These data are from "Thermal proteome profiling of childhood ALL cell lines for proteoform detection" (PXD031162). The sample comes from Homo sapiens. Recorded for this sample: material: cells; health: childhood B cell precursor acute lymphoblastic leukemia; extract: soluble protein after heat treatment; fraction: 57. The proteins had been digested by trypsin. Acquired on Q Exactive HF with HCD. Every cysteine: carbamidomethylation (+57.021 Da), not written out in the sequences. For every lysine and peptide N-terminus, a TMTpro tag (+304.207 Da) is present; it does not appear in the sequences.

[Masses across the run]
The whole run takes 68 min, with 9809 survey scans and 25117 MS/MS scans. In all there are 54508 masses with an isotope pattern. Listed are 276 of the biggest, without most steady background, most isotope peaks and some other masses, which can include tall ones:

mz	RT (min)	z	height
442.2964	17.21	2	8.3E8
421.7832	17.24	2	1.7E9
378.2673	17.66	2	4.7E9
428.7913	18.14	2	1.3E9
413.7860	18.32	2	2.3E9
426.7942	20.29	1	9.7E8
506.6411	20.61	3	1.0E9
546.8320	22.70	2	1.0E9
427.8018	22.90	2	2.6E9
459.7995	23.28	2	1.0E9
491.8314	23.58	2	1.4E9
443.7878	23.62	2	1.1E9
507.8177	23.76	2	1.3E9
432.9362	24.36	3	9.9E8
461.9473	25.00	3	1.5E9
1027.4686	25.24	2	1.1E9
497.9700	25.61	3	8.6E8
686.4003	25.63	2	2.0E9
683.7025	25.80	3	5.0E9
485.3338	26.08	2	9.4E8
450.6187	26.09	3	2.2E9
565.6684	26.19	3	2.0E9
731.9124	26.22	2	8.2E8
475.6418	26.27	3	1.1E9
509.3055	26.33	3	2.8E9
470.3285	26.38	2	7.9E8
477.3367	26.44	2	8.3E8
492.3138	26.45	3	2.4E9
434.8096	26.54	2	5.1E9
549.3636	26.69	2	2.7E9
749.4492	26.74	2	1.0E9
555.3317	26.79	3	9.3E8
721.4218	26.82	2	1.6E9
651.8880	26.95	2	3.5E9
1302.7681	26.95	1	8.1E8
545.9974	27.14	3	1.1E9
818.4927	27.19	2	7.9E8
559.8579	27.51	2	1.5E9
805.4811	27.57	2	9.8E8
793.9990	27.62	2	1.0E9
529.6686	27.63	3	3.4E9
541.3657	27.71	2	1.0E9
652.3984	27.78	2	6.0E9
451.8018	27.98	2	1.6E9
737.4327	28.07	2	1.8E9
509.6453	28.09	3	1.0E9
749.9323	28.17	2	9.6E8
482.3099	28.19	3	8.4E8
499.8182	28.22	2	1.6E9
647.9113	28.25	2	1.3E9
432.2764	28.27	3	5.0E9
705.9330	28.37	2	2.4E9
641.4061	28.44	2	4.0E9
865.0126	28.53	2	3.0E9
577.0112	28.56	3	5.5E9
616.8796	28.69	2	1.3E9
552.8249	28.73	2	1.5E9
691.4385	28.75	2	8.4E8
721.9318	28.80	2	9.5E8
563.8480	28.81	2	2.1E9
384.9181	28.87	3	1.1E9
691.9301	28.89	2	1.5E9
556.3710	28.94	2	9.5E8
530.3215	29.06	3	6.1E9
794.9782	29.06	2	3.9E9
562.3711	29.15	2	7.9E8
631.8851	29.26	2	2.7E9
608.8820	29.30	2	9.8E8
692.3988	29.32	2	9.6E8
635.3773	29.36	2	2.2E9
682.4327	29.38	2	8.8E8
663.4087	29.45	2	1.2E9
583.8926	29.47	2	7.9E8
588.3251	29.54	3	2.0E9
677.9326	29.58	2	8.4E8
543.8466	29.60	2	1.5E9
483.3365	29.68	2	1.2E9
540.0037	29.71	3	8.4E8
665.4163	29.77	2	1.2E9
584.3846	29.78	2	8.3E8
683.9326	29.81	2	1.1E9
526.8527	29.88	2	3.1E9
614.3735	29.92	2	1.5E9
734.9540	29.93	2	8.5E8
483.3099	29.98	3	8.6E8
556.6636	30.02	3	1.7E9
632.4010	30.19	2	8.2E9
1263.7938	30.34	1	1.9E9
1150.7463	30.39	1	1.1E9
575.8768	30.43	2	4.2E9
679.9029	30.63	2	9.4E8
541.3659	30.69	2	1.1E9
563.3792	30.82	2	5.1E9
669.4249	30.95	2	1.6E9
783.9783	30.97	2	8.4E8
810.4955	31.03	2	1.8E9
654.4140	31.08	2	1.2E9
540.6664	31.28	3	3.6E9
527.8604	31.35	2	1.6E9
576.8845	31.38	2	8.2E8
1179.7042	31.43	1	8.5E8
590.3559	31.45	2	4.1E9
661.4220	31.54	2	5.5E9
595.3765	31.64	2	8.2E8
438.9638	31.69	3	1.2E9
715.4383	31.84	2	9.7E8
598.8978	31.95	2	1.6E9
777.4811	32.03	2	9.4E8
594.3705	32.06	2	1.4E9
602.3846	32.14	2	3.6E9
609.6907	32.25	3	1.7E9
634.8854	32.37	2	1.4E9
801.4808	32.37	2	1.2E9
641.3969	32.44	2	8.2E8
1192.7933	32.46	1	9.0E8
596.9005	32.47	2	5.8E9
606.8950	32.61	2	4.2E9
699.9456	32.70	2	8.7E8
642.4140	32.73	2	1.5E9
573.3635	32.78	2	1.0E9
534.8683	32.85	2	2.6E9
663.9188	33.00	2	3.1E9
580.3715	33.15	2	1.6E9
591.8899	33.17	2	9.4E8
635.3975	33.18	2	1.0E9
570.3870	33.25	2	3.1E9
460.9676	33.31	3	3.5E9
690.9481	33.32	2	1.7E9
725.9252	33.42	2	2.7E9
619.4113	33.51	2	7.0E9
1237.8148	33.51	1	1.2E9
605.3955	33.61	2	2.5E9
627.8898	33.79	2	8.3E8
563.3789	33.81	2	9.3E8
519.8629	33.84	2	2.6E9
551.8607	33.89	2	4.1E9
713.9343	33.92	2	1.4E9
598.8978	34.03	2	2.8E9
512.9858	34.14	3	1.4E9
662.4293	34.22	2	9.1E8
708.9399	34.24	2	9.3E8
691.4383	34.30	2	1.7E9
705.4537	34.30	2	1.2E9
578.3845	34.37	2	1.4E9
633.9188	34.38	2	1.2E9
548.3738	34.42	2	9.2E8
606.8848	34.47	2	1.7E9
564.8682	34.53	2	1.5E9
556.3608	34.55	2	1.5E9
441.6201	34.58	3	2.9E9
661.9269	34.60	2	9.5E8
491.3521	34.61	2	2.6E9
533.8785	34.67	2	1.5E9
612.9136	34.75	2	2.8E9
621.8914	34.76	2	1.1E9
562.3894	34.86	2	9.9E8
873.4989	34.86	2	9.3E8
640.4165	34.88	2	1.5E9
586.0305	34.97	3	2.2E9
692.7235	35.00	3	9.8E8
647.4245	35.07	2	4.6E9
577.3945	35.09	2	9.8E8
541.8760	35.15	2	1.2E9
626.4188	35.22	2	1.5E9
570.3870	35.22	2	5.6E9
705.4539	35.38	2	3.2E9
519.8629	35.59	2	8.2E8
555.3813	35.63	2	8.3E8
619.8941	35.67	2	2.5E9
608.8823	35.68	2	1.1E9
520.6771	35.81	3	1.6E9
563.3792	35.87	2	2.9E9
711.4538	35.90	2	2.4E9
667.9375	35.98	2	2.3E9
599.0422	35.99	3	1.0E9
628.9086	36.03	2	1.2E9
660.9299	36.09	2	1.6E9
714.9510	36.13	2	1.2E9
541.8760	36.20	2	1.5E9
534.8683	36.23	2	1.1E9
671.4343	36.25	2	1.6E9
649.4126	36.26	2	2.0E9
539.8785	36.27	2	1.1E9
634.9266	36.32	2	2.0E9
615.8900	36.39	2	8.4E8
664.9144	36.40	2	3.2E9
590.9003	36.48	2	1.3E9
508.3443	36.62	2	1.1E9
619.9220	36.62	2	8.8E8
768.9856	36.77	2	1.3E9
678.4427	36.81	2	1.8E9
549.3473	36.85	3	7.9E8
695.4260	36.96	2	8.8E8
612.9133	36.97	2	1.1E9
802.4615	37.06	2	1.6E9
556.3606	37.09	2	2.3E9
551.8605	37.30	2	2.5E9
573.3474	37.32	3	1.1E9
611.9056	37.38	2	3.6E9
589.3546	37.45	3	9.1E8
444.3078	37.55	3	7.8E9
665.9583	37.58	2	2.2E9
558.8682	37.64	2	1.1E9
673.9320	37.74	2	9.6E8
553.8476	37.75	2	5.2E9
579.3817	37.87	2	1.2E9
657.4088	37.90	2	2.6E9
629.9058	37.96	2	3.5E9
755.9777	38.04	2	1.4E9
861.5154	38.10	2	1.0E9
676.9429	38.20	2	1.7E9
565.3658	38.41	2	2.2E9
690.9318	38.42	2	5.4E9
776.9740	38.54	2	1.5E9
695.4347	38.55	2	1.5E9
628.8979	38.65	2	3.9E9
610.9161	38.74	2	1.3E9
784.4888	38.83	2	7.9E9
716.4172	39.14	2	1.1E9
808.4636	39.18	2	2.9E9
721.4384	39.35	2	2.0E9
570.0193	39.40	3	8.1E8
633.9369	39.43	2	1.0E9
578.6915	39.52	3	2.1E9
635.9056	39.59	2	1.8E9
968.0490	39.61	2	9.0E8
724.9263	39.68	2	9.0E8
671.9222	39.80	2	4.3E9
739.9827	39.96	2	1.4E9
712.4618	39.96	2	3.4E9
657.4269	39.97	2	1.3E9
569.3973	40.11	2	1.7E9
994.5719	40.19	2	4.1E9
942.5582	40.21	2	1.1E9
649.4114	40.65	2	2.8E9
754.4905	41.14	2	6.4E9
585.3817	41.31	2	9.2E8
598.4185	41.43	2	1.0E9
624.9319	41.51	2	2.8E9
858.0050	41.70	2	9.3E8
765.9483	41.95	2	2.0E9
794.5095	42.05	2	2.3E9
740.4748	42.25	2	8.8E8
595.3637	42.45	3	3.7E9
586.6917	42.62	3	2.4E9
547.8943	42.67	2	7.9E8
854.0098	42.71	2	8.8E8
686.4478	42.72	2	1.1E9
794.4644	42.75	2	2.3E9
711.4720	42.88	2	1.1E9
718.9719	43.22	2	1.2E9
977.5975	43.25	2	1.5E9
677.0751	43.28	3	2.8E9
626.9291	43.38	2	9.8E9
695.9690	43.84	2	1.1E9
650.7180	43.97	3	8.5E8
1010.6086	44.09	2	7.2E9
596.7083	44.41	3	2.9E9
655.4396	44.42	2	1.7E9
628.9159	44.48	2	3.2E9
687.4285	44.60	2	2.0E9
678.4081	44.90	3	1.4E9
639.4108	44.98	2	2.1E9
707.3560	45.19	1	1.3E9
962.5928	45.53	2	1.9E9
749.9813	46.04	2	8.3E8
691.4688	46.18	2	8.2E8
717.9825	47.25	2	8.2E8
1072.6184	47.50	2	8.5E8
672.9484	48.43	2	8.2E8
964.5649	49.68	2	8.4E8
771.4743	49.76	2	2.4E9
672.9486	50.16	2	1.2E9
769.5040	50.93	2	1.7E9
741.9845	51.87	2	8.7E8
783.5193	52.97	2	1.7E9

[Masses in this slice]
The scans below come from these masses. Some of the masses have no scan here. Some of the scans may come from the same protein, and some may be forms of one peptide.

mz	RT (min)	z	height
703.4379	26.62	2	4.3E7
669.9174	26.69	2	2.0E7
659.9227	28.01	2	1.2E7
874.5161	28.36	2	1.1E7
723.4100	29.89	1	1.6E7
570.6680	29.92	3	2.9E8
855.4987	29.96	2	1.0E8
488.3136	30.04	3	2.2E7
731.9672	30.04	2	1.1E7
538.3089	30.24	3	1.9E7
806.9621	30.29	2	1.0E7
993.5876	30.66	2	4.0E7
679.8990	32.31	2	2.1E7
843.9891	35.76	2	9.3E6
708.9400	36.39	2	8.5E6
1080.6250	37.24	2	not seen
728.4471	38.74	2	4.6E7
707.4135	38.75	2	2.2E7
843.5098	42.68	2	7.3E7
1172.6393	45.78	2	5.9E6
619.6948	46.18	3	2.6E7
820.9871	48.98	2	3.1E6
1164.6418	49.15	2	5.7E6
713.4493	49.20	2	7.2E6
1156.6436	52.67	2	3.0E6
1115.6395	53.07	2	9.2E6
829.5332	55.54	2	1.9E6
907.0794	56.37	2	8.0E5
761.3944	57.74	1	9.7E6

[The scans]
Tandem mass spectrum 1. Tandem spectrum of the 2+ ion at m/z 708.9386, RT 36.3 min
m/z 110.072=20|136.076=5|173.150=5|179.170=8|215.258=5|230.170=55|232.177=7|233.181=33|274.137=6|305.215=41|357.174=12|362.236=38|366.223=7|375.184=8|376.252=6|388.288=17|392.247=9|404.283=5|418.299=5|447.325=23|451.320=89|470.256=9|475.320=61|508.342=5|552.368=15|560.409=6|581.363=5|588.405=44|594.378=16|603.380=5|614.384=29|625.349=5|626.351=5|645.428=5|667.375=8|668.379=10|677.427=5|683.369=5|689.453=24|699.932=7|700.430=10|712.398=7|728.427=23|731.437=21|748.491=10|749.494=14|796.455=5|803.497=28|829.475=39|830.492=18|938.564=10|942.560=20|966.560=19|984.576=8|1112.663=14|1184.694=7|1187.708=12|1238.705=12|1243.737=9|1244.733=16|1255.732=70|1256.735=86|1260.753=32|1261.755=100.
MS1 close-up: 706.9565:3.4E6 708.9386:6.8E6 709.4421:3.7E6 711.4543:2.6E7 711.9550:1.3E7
Peak identities: y1 +K 451.320, y2 +Y 614.384, y3 +N 728.427, y4 +T 829.475, y5 +I 942.560, b1 +G 362.236, b2 +I 475.320, b3 +I 588.405, b4 +T 689.453, b5 +N 803.497, b6 +Y 966.560, a2 447.325, a3 560.409, a6 938.564, prec-H2O^2+ 699.932, prec-NH3^2+ 700.430, imm Y 136.076, tag ion 305.215
Peptide call: GIITNYK
Confidence: firm

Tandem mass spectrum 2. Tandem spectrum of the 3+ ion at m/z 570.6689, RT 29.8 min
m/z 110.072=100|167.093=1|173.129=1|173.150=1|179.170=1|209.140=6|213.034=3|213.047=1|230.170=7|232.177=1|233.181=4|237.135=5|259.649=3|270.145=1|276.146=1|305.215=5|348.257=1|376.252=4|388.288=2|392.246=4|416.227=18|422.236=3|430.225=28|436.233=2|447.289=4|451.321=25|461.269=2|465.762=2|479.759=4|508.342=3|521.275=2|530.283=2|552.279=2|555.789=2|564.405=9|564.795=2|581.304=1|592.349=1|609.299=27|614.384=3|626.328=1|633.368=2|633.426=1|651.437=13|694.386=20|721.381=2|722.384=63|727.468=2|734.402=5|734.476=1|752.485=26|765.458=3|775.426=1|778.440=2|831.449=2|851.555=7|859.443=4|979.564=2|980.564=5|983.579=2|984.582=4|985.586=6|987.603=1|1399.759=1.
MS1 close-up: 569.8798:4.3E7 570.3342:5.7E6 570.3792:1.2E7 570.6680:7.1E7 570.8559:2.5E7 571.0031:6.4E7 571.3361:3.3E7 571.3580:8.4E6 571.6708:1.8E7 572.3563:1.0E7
Peak identities: y1 +K 451.321, y2 +I 564.405, y3 +S 651.437, y4 +T 752.485, y5 +V 851.555, b1 +S 392.246, b2 +C 552.279, b3 +G 609.299, b4 +L 722.384, b5 +H 859.443, b5^2+ 430.225, b6^2+ +V 479.759, b7^2+ +T 530.283, y3-H2O 633.426, y4-H2O 734.476, b7-H2O^2+ 521.275, b8-H2O^2+ 564.795, a3 581.304, a4 694.386, a5 831.449, internal HV-CO 209.140, internal HV 237.135, imm H 110.072, tag ion 305.215
Peptide call: SCGLHVTSIK
Confidence: firm

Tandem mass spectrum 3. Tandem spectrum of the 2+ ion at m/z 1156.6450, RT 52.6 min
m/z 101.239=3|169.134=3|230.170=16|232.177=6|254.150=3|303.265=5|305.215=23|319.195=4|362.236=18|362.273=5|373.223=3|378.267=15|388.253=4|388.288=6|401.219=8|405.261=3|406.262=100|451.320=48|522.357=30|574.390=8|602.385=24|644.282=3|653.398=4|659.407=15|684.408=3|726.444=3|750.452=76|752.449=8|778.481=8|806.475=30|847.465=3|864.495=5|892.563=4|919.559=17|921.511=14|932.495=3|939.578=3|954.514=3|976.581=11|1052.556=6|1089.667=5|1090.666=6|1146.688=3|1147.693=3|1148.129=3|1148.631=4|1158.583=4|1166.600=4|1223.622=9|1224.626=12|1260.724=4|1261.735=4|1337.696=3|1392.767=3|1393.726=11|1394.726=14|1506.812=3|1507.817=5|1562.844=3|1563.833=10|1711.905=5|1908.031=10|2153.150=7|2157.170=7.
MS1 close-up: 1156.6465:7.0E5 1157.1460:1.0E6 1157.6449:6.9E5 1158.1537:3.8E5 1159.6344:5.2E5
Peak identities: y1 +K 451.320, y2 +A 522.357, y3 +M 653.398, y4 +P 750.452, y5 +N 864.495, y6 +G 921.511, y7 +M 1052.556, y8 +N 1166.600, y9 +G 1223.622, y11 +GL 1393.726, y12 +I 1506.812, b1 +T 406.262, b3 +PV 602.385, b4 +G 659.407, b5 +F 806.475, b6 +I 919.559, b7 +G 976.581, b8 +L 1089.667, b9 +G 1146.688, b10 +N 1260.724, b13 +MGN 1562.844, y5-NH3 847.465, a1 378.267, a3 574.390, a5 778.481, prec-NH3^2+ 1148.129, internal PVG 254.150, internal PVGF 401.219, tag ion 305.215, b8 M+1 1090.666, b9 M+1 1147.693, prec-NH3^2+ M+1 1148.631, y9 M+1 1224.626, b10 M+1 1261.735, y11 M+1 1394.726, y12 M+1 1507.817
Peptide call: TPVGFIGLGNMGNPMAK
Confidence: firm

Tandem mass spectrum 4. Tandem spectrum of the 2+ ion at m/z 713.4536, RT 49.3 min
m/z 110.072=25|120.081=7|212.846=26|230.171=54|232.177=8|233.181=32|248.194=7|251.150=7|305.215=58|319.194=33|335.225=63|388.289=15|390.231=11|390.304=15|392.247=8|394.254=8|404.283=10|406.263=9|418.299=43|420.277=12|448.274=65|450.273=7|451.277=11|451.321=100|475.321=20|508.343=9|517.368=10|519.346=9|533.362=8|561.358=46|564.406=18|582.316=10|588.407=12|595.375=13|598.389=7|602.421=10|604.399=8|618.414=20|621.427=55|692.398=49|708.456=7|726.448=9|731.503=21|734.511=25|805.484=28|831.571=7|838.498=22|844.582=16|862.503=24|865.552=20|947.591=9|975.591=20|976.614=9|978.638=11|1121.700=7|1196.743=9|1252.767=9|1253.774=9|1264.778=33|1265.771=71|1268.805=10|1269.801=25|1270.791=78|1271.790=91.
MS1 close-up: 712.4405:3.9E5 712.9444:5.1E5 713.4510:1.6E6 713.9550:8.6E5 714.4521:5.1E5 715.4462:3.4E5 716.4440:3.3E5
Peak identities: y1 +K 451.321, y2 +L 564.406, y3 +G 621.427, y4 +L 734.511, y5 +M 865.552, y6 +I 978.638, b1 +E[Methyl] 448.274, b2 +I 561.358, b3 +M 692.398, b4 +L 805.484, b5 +G 862.503, b6 +L 975.591, y3-NH3 604.399, a1 420.277, a2 533.362, a6 947.591, tag ion 305.215
Peptide call: E[Methyl]IMLGLK
Confidence: good

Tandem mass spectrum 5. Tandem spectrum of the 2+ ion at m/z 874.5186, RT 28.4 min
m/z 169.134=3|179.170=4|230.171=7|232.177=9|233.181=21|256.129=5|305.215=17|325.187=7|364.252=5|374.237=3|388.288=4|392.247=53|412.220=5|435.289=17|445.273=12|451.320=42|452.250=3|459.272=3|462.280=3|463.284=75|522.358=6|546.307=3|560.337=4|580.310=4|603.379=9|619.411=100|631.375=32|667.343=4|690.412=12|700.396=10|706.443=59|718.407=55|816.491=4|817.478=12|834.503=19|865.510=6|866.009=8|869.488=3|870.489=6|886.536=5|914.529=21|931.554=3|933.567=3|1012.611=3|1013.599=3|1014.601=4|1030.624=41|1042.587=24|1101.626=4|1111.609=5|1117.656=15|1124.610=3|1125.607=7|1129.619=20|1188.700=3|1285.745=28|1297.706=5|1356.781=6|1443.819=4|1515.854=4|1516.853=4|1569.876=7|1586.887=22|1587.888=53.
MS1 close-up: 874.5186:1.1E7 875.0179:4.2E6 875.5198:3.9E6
Peak identities: y1 +K 451.320, y2 +A 522.358, y3 +P 619.411, y4 +S 706.443, y5 +Q 834.503, y6 +V 933.567, y7 +P 1030.624, y8 +S 1117.656, y9 +A 1188.700, y10 +P 1285.745, y11 +A 1356.781, b1 +S 392.247, b2 +A 463.284, b3 +P 560.337, b4 +A 631.375, b5 +S 718.407, b7 +PV 914.529, b8 +Q 1042.587, b9 +S 1129.619, b11 +PA 1297.706, y5-H2O 816.491, y5-NH3 817.478, y7-H2O 1012.611, y7-NH3 1013.599, b2-H2O 445.273, b5-H2O 700.396, b9-H2O 1111.609, a1 364.252, a2 435.289, a4 603.379, a5 690.412, a7 886.536, a9 1101.626, prec-H2O^2+ 865.510, prec-NH3^2+ 866.009, internal PAS 256.129, internal PVQ 325.187, internal SPVQ 412.220, internal PASPV 452.250, internal PASPVQ 580.310, tag ion 305.215
Peptide call: SAPASPVQSPAK
Confidence: firm

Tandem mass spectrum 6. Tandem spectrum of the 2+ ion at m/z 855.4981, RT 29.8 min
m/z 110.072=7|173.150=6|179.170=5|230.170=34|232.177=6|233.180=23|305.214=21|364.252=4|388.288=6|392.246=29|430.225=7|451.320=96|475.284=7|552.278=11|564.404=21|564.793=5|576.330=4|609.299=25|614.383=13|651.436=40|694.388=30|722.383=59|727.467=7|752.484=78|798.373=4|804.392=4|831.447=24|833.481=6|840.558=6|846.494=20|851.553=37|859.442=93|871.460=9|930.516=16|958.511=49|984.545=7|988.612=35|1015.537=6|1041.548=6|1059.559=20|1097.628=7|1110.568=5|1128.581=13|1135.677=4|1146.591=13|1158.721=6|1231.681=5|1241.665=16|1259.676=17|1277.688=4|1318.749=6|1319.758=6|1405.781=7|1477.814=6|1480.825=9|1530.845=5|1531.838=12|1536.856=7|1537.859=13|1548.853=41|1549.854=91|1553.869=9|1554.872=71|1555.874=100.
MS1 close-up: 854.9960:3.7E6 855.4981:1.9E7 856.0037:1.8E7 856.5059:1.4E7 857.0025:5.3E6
The same neutral mass as scan 2, at another charge and at about the same time. Shared peaks include scan 2's b4, b5, b5^2+, y1, y2, y3, y4 and y5.
Peak identities: y1 +K 451.320, y2 +I 564.404, y3 +S 651.436, y4 +T 752.484, y5 +V 851.553, y6 +H 988.612, y8 +GL 1158.721, y9 +C 1318.749, b1 +S 392.246, b2 +C 552.278, b3 +G 609.299, b4 +L 722.383, b5 +H 859.442, b5^2+ 430.225, b6 +V 958.511, b7 +T 1059.559, b8 +S 1146.591, b9 +I 1259.676, b7-H2O 1041.548, b8-H2O 1128.581, b8-H2O^2+ 564.793, b9-H2O 1241.665, a1 364.252, a4 694.388, a5 831.447, a6 930.516, a9 1231.681, prec-H2O^2+ 846.494, imm H 110.072, tag ion 305.214, y9 M+1 1319.758
Peptide call: SCGLHVTSIK
Confidence: firm

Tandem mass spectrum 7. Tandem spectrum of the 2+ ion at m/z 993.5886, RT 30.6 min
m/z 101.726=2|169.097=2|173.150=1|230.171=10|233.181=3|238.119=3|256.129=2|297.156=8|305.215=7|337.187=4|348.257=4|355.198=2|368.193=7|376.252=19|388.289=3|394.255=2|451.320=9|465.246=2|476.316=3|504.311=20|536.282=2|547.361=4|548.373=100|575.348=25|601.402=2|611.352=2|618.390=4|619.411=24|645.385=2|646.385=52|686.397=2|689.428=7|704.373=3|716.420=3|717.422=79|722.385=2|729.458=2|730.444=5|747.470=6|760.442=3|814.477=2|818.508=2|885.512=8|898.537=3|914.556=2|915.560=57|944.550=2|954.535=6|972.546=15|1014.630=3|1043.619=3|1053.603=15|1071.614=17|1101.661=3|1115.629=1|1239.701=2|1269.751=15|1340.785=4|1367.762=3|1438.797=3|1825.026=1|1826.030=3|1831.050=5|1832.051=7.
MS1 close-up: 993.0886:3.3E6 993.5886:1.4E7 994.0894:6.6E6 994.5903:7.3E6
Peak identities: y1 +K 451.320, y2 +P 548.373, y3 +A 619.411, y4 +Q 747.470, y5 +A 818.508, y6 +P 915.560, y7 +V 1014.630, y8 +S 1101.661, y10 +PA 1269.751, y11 +A 1340.785, b1 +A 376.252, b2 +Q 504.311, b3 +A 575.348, b4 +A 646.385, b5 +A 717.422, b6 +P 814.477, b7 +A 885.512, b8 +S 972.546, b9 +V 1071.614, b11 +PA 1239.701, b12 +Q 1367.762, b13 +A 1438.797, y3-H2O 601.402, y4-H2O 729.458, y4-NH3 730.444, y6-NH3 898.537, b8-H2O 954.535, b9-H2O 1053.603, a1 348.257, a2 476.316, a4 618.390, a5 689.428, a8 944.550, a9 1043.619, internal AP 169.097, internal PAS-H2O 238.119, internal PAS 256.129, internal PAQ 297.156, internal PASV 355.198, internal PAQA 368.193, internal PAQAP 465.246, tag ion 305.215
Peptide call: AQAAAPASVPAQAPK
Confidence: firm

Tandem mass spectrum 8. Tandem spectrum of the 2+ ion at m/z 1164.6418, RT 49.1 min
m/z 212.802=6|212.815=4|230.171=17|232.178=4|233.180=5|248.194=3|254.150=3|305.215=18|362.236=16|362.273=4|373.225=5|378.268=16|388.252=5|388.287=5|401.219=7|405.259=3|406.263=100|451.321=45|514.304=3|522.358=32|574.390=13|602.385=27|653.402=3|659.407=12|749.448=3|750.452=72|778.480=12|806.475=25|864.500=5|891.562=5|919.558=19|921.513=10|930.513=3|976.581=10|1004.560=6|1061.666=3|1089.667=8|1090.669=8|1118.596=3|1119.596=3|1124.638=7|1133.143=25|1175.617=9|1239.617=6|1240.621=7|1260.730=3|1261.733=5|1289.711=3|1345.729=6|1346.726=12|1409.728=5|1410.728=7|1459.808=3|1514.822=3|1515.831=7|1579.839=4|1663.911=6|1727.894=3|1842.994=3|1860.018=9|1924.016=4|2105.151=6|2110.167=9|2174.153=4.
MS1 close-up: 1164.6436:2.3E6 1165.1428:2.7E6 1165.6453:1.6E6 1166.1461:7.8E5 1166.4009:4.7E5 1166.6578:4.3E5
Relative to scan 3, the neutral mass is about 15.99 Da heavier. Shared peaks include that scan's b8, b10, y1, y2, y3, y4, y5 and y6. Shifted by that mass: that scan's y9 to 1239.617, y11 to 1409.728.
Peak identities: y1 +K 451.321, y2 +A 522.358, y3 +M 653.402, y4 +P 750.452, y5 +N 864.500, y6 +G 921.513, y9 +GNM[Oxidation] 1239.617, y11 +GL 1409.728, b1 +T 406.263, b3 +PV 602.385, b4 +G 659.407, b5 +F 806.475, b6 +I 919.558, b7 +G 976.581, b8 +L 1089.667, b10 +GN 1260.730, y7-CH4SO 1004.560, y8-CH4SO 1118.596, y9-CH4SO 1175.617, y11-CH4SO 1345.729, a1 378.268, a3 574.390, a5 778.480, a6 891.562, a8 1061.666, internal PVG 254.150, internal PVGF 401.219, internal PVGFI 514.304, tag ion 305.215, b8 M+1 1090.669, y8-CH4SO M+1 1119.596, y9 M+1 1240.621, y11 M+1 1410.728
Peptide call: TPVGFIGLGNM[Oxidation]GNPMAK
Confidence: firm

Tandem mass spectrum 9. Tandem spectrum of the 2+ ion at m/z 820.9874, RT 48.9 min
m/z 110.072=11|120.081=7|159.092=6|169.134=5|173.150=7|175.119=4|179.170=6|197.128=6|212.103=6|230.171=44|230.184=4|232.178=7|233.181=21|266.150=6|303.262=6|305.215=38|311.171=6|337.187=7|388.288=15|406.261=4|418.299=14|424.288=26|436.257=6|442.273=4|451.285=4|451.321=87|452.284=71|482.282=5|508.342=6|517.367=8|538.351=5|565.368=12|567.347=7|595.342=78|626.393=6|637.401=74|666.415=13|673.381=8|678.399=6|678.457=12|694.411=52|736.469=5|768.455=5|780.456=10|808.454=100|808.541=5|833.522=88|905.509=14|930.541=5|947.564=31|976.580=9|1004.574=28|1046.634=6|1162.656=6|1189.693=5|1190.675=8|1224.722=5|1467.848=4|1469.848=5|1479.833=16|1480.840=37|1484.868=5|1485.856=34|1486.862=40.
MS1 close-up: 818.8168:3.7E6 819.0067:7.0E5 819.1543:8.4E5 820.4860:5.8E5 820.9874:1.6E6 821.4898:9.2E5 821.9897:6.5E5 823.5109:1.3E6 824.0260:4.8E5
Peak identities: y1 +K 451.321, y2 +W 637.401, y3 +V 736.469, y4 +P 833.522, y5 +N 947.564, y6 +V 1046.634, y7 +E[Methyl] 1189.693, b1 +F 452.284, b2 +E[Methyl] 595.342, b3 +V 694.411, b4 +N 808.454, b5 +P 905.509, b6 +V 1004.574, y5-NH3 930.541, a1 424.288, a2 567.347, a3 666.415, a4 780.456, a6 976.580, internal PV-CO 169.134, internal PV 197.128, internal NP 212.103, internal VNP 311.171, imm F 120.081, imm W 159.092, tag ion 305.215
Peptide call: FE[Methyl]VNPVWK
Confidence: good

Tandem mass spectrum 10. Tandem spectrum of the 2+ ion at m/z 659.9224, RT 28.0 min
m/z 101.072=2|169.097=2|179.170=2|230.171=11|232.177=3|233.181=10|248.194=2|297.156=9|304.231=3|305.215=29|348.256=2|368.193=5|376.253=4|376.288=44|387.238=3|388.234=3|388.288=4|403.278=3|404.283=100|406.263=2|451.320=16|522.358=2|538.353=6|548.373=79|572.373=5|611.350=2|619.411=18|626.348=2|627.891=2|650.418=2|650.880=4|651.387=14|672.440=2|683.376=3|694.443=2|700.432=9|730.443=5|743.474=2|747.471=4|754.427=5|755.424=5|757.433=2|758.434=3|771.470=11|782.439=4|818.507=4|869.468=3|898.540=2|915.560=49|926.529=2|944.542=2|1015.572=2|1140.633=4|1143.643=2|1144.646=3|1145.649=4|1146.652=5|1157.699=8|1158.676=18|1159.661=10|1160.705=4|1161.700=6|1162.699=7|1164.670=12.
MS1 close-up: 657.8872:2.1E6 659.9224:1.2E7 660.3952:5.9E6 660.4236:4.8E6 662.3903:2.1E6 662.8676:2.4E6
Against scan 7, the neutral mass is about 667.33 Da lighter. Recurring here: scan 7's y1, y2, y3, y4, y5 and y6. Shifted by that mass: that scan's b9 to 404.283 (b1 here), b11 to 572.373 (b3 here), b12 to 700.432 (b4 here), b13 to 771.470 (b5 here).
Peak identities: y1 +K 451.320, y2 +P 548.373, y3 +A 619.411, y4 +Q 747.471, y5 +A 818.507, y6 +P 915.560, b1 +V 404.283, b3 +PA 572.373, b4 +Q 700.432, b5 +A 771.470, y4-NH3 730.443, y6-NH3 898.540, a1 376.288, a4 672.440, a5 743.474, internal PA 169.097, internal PAQ 297.156, internal PAQA 368.193, imm Q 101.072, tag ion 305.215
Peptide call: VPAQAPK
Confidence: firm

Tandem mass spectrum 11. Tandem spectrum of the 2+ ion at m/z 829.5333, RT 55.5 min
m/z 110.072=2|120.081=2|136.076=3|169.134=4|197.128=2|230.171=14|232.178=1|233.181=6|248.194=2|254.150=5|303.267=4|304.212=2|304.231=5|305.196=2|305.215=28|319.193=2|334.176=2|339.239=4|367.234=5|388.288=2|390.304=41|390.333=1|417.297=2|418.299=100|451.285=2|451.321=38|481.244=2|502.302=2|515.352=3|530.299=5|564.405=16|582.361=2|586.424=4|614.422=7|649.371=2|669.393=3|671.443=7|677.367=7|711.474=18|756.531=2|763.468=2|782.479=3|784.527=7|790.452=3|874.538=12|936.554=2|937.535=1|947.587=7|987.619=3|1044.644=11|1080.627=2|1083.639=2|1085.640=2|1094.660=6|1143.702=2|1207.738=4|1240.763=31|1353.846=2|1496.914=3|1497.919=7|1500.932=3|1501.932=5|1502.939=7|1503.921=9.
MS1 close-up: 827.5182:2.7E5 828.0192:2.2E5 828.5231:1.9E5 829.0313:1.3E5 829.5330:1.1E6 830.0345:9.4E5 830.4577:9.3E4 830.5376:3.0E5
Peak identities: y1 +K 451.321, y2 +I 564.405, y3 +F 711.474, y4 +Y 874.538, y5 +L 987.619, y6 +G 1044.644, y7 +V 1143.702, y8 +P 1240.763, b1 +L 418.299, b2 +P 515.352, b3 +V 614.422, b4 +G 671.443, b5 +L 784.527, b6 +Y 947.587, b7 +F 1094.660, b8 +I 1207.738, a1 390.304, a3 586.424, a5 756.531, internal PV-CO 169.134, internal PV 197.128, internal PVG 254.150, internal GLY 334.176, internal PVGL 367.234, internal GLYF 481.244, internal PVGLY 530.299, internal PVGLYF 677.367, imm F 120.081, imm Y 136.076, tag ion 305.215
Peptide call: LPVGLYFIK
Confidence: firm

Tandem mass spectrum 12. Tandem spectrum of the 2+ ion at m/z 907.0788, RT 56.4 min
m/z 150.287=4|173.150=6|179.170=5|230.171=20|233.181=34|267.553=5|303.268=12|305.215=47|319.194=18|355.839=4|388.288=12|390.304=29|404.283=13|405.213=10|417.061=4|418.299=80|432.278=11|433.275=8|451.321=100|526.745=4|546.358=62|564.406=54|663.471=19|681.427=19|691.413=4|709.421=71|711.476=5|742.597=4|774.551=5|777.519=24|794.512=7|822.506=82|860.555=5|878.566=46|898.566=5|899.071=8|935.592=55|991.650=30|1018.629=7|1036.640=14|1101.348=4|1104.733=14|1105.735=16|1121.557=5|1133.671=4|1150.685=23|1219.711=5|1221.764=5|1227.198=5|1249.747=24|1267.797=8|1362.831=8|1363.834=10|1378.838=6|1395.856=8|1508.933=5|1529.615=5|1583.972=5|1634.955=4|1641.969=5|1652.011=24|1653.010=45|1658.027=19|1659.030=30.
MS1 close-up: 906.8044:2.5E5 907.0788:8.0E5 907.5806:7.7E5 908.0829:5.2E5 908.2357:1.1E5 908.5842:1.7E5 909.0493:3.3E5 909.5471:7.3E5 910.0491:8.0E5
Peak identities: y1 +K 451.321, y2 +L 564.406, y3 +V 663.471, y4 +N 777.519, y5 +T 878.566, y6 +I 991.650, y7 +I 1104.733, y8 +Y 1267.797, y9 +Q 1395.856, b1 +L 418.299, b2 +Q 546.358, b3 +Y 709.421, b4 +I 822.506, b5 +I 935.592, b6 +T 1036.640, b7 +N 1150.685, b8 +V 1249.747, b9 +L 1362.831, y5-H2O 860.555, y9-NH3 1378.838, b3-H2O 691.413, b6-H2O 1018.629, a1 390.304, a3 681.427, a4 794.512, prec-NH3^2+ 898.566, internal QYI 405.213, tag ion 305.215, prec-NH3^2+ M+1 899.071, y7 M+1 1105.735, b9 M+1 1363.834
Peptide call: LQYIITNVLK
Confidence: firm

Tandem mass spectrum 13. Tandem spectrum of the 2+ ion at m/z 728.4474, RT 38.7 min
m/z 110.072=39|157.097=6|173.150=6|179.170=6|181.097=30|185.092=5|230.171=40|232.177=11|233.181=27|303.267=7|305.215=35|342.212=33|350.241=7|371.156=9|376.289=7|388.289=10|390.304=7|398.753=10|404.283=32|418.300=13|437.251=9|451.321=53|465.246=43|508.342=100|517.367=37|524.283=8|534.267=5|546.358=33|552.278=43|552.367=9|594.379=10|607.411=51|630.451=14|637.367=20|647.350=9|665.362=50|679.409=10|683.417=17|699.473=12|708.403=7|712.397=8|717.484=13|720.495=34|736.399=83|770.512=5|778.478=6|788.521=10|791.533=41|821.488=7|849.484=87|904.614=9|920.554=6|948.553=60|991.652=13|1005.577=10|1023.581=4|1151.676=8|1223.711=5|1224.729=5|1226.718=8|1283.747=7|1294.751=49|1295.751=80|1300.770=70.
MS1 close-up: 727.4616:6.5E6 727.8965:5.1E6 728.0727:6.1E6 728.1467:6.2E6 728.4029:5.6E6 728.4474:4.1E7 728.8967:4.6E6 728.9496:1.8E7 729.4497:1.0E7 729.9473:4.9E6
Peak identities: y1 +K 451.321, y2 +G 508.342, y3 +V 607.411, y4 +L 720.495, y5 +A 791.533, y6 +I 904.614, y7 +S 991.652, b1 +C 465.246, b2 +S 552.278, b3 +I 665.362, b4 +A 736.399, b5 +L 849.484, b6 +V 948.553, b7 +G 1005.577, b2-H2O 534.267, b3-H2O 647.350, a1 437.251, a2 524.283, a3 637.367, a4 708.403, a5 821.488, a6 920.554, internal VG 157.097, tag ion 305.215
Peptide call: CSIALVGK
Confidence: firm

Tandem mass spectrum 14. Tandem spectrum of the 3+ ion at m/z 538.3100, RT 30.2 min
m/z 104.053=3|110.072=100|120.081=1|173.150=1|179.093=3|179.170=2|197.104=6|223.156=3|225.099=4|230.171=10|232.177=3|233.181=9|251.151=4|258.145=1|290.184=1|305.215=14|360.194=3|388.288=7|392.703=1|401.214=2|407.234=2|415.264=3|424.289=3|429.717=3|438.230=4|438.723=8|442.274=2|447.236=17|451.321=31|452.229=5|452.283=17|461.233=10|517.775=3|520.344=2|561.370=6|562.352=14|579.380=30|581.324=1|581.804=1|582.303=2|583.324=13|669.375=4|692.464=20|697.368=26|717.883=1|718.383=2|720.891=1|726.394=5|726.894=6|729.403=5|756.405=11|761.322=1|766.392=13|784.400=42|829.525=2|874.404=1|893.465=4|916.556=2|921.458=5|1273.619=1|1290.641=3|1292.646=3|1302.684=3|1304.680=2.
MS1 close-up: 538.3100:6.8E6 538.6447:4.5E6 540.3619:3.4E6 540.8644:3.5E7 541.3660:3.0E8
Peak identities: y1 +K 451.321, y2 +Q 579.380, y3 +L 692.464, y4 +H 829.525, y4^2+ 415.264, y5 +S 916.556, y7^2+ +MN 581.324, b1 +F 452.283, b2 +M 583.324, b3 +N 697.368, b4 +S 784.400, b5 +H 921.458, b5^2+ 461.233, b6^2+ +L 517.775, b7^2+ +Q 581.804, y2-H2O 561.370, y2-NH3 562.352, b4-H2O 766.392, b5-H2O^2+ 452.229, a1 424.289, a3 669.375, a4 756.405, a5 893.465, internal SH-CO 197.104, internal HL-CO 223.156, internal SH 225.099, internal HL 251.151, imm M 104.053, imm H 110.072, imm F 120.081, tag ion 305.215, b7^2+ M+1 582.303
Peptide call: FMNSHLQK
Confidence: firm

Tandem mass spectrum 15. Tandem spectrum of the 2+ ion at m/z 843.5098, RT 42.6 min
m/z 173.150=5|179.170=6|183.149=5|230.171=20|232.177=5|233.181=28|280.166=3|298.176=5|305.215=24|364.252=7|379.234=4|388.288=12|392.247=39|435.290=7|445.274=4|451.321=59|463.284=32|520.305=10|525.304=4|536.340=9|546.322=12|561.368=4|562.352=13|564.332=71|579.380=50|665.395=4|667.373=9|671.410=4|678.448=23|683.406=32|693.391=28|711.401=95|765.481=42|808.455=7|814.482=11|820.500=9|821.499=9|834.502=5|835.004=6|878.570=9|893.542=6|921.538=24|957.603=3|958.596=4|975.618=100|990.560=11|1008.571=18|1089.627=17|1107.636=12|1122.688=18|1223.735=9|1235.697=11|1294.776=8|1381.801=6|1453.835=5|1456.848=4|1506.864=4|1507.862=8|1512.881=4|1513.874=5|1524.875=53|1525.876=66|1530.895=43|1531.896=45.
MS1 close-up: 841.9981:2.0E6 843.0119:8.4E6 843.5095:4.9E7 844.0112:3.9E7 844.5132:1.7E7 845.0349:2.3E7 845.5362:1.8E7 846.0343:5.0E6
Peak identities: y1 +K 451.321, y2 +Q 579.380, y3 +V 678.448, y4 +S 765.481, y5 +L 878.570, y6 +P 975.618, y7 +F 1122.688, y8 +T 1223.735, y9 +A 1294.776, b1 +S 392.247, b2 +A 463.284, b3 +T 564.332, b4 +F 711.401, b5 +P 808.455, b6 +L 921.538, b7 +S 1008.571, b8 +V 1107.636, b9 +Q 1235.697, y2-H2O 561.368, y2-NH3 562.352, y6-H2O 957.603, y6-NH3 958.596, b2-H2O 445.274, b3-H2O 546.322, b4-H2O 693.391, b7-H2O 990.560, b8-H2O 1089.627, a1 364.252, a2 435.290, a3 536.340, a4 683.406, a6 893.542, prec-H2O^2+ 834.502, prec-NH3^2+ 835.004, internal PLS-H2O 280.166, internal PLS 298.176, internal PLSVQ 525.304, tag ion 305.215
Peptide call: SATFPLSVQK
Confidence: firm

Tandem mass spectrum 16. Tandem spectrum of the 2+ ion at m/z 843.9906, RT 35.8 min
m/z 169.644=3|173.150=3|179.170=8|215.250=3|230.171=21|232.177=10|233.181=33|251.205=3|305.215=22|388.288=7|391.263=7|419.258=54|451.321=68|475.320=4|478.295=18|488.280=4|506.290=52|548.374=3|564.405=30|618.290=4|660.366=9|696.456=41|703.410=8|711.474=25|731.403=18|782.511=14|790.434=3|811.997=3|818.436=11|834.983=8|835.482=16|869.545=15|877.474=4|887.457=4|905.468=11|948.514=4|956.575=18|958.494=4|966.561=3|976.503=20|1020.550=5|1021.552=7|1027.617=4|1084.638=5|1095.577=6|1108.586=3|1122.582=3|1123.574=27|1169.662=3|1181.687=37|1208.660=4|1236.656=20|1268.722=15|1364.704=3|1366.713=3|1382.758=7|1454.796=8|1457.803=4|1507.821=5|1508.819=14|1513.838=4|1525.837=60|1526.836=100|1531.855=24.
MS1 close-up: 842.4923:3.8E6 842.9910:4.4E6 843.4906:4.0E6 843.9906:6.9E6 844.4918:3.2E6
Peak identities: y1 +K 451.321, y2 +L 564.405, y3 +F 711.474, y4 +A 782.511, y5 +S 869.545, y6 +S 956.575, y7 +A 1027.617, y8 +G 1084.638, y9 +P 1181.687, y10 +S 1268.722, b1 +N 419.258, b2 +S 506.290, b4 +PG 660.366, b5 +A 731.403, b6 +S 818.436, b7 +S 905.468, b8 +A 976.503, b9 +F 1123.574, b10 +L 1236.656, b2-H2O 488.280, b7-H2O 887.457, b8-H2O 958.494, a1 391.263, a2 478.295, a5 703.410, a6 790.434, a7 877.474, a8 948.514, a9 1095.577, a10 1208.660, prec-H2O^2+ 834.983, prec-NH3^2+ 835.482, tag ion 305.215
Peptide call: NSPGASSAFLK
Confidence: firm

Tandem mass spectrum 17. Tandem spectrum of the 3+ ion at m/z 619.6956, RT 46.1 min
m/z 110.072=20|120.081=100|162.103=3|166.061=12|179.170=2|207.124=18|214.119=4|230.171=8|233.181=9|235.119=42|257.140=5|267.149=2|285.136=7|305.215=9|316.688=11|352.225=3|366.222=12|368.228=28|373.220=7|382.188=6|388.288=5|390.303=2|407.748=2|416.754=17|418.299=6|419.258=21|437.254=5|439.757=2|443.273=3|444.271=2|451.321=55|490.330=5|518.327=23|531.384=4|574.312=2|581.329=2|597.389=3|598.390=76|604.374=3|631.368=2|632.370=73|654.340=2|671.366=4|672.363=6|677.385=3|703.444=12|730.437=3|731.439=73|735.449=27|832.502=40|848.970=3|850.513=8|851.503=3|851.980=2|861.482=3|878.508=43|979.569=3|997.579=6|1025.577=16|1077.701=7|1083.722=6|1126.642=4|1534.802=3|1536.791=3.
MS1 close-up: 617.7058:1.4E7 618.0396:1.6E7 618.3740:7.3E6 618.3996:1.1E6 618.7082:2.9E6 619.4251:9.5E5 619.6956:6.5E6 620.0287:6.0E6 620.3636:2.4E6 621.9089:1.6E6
Peak identities: y1 +K 451.321, y2 +F 598.390, y3 +H 735.449, y3^2+ 368.228, y4 +P 832.502, y4^2+ 416.754, y5 +F 979.569, y6 +F 1126.642, b1 +N 419.258, b2 +V 518.327, b3 +N 632.370, b4 +V 731.439, b5 +F 878.508, b6 +F 1025.577, b5-NH3 861.482, a2 490.330, a3 604.374, a4 703.444, a5 850.513, a6 997.579, internal PH-CO 207.124, internal VN 214.119, internal PH 235.119, internal HF-CO 257.140, internal HF 285.136, internal FPH 382.188, imm H 110.072, imm F 120.081, tag ion 305.215
Peptide call: NVNVFFPHFK
Confidence: firm

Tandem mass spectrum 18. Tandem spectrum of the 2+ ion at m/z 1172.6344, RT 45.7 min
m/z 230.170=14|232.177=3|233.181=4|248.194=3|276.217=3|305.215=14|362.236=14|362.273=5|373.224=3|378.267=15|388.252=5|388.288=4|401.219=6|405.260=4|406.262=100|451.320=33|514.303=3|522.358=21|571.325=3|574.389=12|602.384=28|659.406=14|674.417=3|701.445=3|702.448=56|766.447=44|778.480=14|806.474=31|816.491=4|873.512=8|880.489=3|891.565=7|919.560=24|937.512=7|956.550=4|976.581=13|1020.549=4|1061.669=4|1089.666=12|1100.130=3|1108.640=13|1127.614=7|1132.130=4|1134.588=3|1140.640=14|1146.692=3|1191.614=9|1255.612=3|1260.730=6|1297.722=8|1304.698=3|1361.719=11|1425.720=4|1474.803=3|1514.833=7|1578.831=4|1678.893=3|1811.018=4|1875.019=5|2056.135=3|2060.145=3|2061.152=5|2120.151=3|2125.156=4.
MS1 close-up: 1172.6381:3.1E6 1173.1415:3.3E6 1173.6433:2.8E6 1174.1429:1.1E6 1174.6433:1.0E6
Relative to scan 8, the neutral mass is about 15.99 Da heavier. Recurring here: that scan's b4, b5, b6, b7, b8, b10, y1 and y2. Moved by the same mass: that scan's y4 to 766.447, y5 to 880.489, y6 to 937.512, y9 to 1255.612, y11 to 1425.720.
Peak identities: y1 +K 451.320, y2 +A 522.358, y4 +PM[Oxidation] 766.447, y5 +N 880.489, y6 +G 937.512, y9 +GNM[Oxidation] 1255.612, y11 +GL 1425.720, b1 +T 406.262, b3 +PV 602.384, b4 +G 659.406, b5 +F 806.474, b6 +I 919.560, b7 +G 976.581, b8 +L 1089.666, b9 +G 1146.692, b10 +N 1260.730, b13 +M[Oxidation]GN 1578.831, y4-CH4SO 702.448, y5-CH4SO 816.491, y6-CH4SO 873.512, y7-CH4SO 1020.549, y8-CH4SO 1134.588, y9-CH4SO 1191.614, y10-CH4SO 1304.698, y11-CH4SO 1361.719, y12-CH4SO 1474.803, y14-CH4SO 1678.893, y16-CH4SO 1875.019, b13-CH4SO 1514.833, a1 378.267, a3 574.389, a5 778.480, a6 891.565, a8 1061.669, prec-CH4SO^2+ 1140.640, internal PVGF 401.219, internal PVGFI 514.303, internal PVGFIG 571.325, tag ion 305.215
Peptide call: TPVGFIGLGNM[Oxidation]GNPM[Oxidation]AK
Confidence: firm

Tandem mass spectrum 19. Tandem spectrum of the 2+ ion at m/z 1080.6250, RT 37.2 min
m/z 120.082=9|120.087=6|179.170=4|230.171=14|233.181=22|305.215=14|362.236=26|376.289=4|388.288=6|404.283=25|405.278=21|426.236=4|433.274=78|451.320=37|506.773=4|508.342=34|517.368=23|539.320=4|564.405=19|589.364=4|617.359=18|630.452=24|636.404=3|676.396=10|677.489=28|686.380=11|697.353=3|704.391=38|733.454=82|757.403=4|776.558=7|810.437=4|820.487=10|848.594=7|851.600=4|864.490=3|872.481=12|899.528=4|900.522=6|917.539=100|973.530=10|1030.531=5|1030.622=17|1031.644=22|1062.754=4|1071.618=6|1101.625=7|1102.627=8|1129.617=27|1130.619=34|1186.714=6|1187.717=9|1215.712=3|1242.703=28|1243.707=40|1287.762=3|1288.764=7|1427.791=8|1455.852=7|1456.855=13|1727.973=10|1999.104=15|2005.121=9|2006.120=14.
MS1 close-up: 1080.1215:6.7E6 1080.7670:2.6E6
Peak identities: y1 +K 451.320, y2 +G 508.342, y3 +Q 636.404, y4 +P 733.454, y5 +S 820.487, y6 +P 917.539, y7 +L 1030.622, y9 +GV 1186.714, y10 +T 1287.762, y12 +PA 1455.852, b1 +G 362.236, b2 +A 433.274, b4 +PS 617.359, b5 +S 704.391, b7 +PA 872.481, b8 +T 973.530, b10 +GV 1129.617, b11 +L 1242.703, y6-H2O 899.528, b5-H2O 686.380, a2 405.278, a4 589.364, a5 676.396, a10 1101.625, internal PATGV 426.236, internal PATGVL 539.320, tag ion 305.215, a10 M+1 1102.627, b10 M+1 1130.619, y9 M+1 1187.717, b11 M+1 1243.707, y10 M+1 1288.764, y12 M+1 1456.855
Peptide call: GAPSSPATGVLPSPQGK selected as M+1
Confidence: firm

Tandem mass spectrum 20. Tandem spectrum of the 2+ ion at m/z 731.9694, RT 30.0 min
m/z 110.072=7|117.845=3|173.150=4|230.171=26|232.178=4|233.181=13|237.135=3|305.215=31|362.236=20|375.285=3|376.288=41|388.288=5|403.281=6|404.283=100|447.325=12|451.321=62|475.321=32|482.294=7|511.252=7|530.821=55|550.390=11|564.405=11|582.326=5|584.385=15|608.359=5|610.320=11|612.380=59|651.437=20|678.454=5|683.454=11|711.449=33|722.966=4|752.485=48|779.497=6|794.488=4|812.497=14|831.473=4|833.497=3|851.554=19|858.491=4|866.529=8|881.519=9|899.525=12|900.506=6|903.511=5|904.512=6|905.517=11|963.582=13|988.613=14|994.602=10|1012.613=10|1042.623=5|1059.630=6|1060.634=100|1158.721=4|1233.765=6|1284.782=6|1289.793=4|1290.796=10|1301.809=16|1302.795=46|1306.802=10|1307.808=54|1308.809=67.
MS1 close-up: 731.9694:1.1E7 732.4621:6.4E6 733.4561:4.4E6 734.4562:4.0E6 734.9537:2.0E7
Against scan 6, the neutral mass is about 247.06 Da lighter. Recurring here: scan 6's y1, y2, y3, y4, y5 and y6. Shifted by that mass: scan 6's b3 to 362.236 (b1 here), b4 to 475.321 (b2 here), b5 to 612.380 (b3 here), b6 to 711.449 (b4 here), b7 to 812.497 (b5 here).
Peak identities: y1 +K 451.321, y2 +I 564.405, y3 +S 651.437, y4 +T 752.485, y5 +V 851.554, y6 +H 988.613, b1 +G 362.236, b2 +L 475.321, b3 +H 612.380, b4 +V 711.449, b5 +T 812.497, b6 +S 899.525, b7 +I 1012.613, b5-H2O 794.488, b6-H2O 881.519, b7-H2O 994.602, a2 447.325, a3 584.385, a4 683.454, prec-H2O^2+ 722.966, imm H 110.072, tag ion 305.215
Peptide call: GLHVTSIK
Confidence: firm

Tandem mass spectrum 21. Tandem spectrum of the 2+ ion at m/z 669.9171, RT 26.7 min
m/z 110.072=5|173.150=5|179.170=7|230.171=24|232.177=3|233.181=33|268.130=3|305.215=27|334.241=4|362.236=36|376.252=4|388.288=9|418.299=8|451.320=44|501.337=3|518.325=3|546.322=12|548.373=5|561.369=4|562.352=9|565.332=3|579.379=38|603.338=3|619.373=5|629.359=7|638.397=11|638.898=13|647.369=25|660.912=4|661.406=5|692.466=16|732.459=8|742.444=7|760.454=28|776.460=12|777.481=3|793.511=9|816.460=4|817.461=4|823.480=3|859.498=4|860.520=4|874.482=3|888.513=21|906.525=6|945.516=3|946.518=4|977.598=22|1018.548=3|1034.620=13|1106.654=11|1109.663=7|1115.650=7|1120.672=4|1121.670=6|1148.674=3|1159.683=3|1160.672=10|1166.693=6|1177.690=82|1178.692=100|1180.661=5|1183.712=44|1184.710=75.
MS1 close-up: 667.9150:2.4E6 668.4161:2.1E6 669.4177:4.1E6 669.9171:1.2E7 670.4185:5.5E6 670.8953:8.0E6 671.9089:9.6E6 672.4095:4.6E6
Peak identities: y1 +K 451.320, y2 +Q 579.379, y3 +I 692.466, y4 +T 793.511, y6 +PS 977.598, b1 +G 362.236, b3 +PS 546.322, b4 +T 647.369, b5 +I 760.454, b6 +Q 888.513, y2-H2O 561.369, y2-NH3 562.352, b4-H2O 629.359, b5-H2O 742.444, a1 334.241, a3 518.325, a4 619.373, a5 732.459, a6 860.520, prec-H2O^2+ 660.912, prec-NH3^2+ 661.406, tag ion 305.215
Peptide call: GPSTIQK
Confidence: good

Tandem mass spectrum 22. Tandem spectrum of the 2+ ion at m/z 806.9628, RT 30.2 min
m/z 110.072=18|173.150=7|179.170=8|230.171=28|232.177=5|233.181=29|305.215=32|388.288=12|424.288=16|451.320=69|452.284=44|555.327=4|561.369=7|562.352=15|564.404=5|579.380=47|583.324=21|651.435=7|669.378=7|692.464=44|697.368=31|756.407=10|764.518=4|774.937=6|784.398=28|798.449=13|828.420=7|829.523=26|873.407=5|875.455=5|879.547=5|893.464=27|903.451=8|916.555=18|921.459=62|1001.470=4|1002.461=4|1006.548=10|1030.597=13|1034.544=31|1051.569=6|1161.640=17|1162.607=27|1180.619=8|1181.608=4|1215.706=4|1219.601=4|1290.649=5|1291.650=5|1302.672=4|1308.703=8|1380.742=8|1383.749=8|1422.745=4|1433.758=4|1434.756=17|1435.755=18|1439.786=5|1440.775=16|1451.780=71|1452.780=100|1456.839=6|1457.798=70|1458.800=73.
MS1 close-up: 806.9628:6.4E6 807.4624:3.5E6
The same neutral mass as scan 14, at another charge and at about the same time. The peaks in common include that scan's b3, b4, b5, y1, y2, y3, y4 and y5.
Peak identities: y1 +K 451.320, y2 +Q 579.380, y3 +L 692.464, y4 +H 829.523, y5 +S 916.555, y6 +N 1030.597, y7 +M 1161.640, b1 +F 452.284, b2 +M 583.324, b3 +N 697.368, b4 +S 784.398, b5 +H 921.459, b6 +L 1034.544, b7 +Q 1162.607, y2-H2O 561.369, y2-NH3 562.352, b5-H2O 903.451, a1 424.288, a2 555.327, a3 669.378, a4 756.407, a5 893.464, a6 1006.548, prec-NH3^2+ 798.449, imm H 110.072, tag ion 305.215
Peptide call: FMNSHLQK
Confidence: firm

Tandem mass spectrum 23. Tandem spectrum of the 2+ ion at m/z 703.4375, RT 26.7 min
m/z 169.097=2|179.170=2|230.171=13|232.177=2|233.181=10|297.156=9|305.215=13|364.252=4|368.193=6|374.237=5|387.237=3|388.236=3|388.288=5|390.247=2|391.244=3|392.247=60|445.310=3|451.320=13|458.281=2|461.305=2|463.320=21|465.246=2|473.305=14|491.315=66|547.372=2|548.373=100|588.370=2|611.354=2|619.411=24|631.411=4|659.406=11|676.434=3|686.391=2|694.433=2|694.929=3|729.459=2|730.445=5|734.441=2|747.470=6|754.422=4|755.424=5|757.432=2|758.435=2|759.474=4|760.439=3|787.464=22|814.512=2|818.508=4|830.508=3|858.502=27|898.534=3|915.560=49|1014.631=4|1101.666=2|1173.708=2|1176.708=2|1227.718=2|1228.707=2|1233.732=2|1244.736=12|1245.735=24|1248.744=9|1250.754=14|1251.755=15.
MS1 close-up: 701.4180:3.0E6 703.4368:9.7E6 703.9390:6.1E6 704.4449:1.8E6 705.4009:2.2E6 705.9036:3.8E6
Compared with scan 10, the neutral mass is about 87.03 Da heavier. Shared peaks include scan 10's y1, y2, y3, y4, y5 and y6. Moved by the same mass: scan 10's b1 to 491.315 (b2 here), b3 to 659.406 (b4 here), b4 to 787.464 (b5 here), b5 to 858.502 (b6 here).
Peak identities: y1 +K 451.320, y2 +P 548.373, y3 +A 619.411, y4 +Q 747.470, y4^2+ 374.237, y5 +A 818.508, y6 +P 915.560, y6^2+ 458.281, y7 +V 1014.631, b1 +S 392.247, b2 +V 491.315, b3 +P 588.370, b4 +A 659.406, b5 +Q 787.464, b6 +A 858.502, y4-H2O 729.459, y4-NH3 730.445, y6-NH3 898.534, b2-H2O 473.305, a1 364.252, a2 463.320, a4 631.411, a5 759.474, a6 830.508, prec-H2O^2+ 694.433, prec-NH3^2+ 694.929, internal PA 169.097, internal PAQ 297.156, internal PAQA 368.193, internal PAQAP 465.246, tag ion 305.215
Peptide call: SVPAQAPK
Confidence: firm

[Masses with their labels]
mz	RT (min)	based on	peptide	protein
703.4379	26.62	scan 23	SVPAQAPK	RPL29
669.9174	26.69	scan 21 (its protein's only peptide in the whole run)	GPSTIQK	SUPT6H (rests on one peptide)
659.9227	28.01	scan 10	VPAQAPK	RPL29
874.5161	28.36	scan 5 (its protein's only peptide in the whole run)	SAPASPVQSPAK	ADD2 (rests on one peptide)
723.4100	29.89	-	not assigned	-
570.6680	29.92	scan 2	SCGLHVTSIK	CTPS1
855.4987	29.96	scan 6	SCGLHVTSIK	CTPS1
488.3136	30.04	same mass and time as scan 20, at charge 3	GLHVTSIK	CTPS1
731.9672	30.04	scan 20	GLHVTSIK	CTPS1
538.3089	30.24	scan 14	FMNSHLQK	DDX6
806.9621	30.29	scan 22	FMNSHLQK	DDX6
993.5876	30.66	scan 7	AQAAAPASVPAQAPK	RPL29
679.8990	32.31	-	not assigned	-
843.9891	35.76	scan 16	NSPGASSAFLK	AKAP13
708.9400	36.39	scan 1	GIITNYK	GFPT1 (or a close relative)
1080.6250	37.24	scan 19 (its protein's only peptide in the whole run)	GAPSSPATGVLPSPQGK selected as M+1	NUP188 (rests on one peptide)
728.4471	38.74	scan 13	CSIALVGK	CTPS1 (or a close relative)
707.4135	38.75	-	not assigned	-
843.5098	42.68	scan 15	SATFPLSVQK	DDX6
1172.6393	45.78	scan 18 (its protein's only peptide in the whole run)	TPVGFIGLGNM[Oxidation]GNPM[Oxidation]AK	HIBADH (rests on one peptide)
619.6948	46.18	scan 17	NVNVFFPHFK	UEVLD
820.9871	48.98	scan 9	FE[Methyl]VNPVWK	CTPS1
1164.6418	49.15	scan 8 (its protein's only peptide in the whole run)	TPVGFIGLGNM[Oxidation]GNPMAK	HIBADH (rests on one peptide)
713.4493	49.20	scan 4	E[Methyl]IMLGLK	GFPT1
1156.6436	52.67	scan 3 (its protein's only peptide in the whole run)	TPVGFIGLGNMGNPMAK	HIBADH (rests on one peptide)
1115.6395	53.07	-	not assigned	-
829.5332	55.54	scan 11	LPVGLYFIK	ITGA4
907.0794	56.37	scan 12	LQYIITNVLK	UEVLD
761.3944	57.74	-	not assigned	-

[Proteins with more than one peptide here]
- Scans 1 and 4: 2 peptides of Glutamine--fructose-6-phosphate aminotransferase [isomerizing] 1 (GFPT1, Q06210). These scans cover residues 124-130 and 523-529 of its 699 residues. 1 of the peptides could also come from a close relative.
- Scans 2, 6, 9, 13 and 20: 4 peptides of CTP synthase 1 (CTPS1, P17812). These scans cover residues 29-38, 299-306 and 482-489 of its 591 residues. 1 of the peptides could also come from a close relative.
- Scans 7, 10 and 23: 3 peptides of Large ribosomal subunit protein eL29 (RPL29, P47914). These scans cover residues 135-149 of its 159 residues.
- Scans 12 and 17: 2 peptides of Ubiquitin-conjugating enzyme E2 variant 3 (UEVLD, Q8IX04). These scans cover residues 27-36 and 326-335 of its 471 residues.
- Scans 14, 15 and 22: 2 peptides of Probable ATP-dependent RNA helicase DDX6 (DDX6, P26196). These scans cover residues 277-294 of its 483 residues.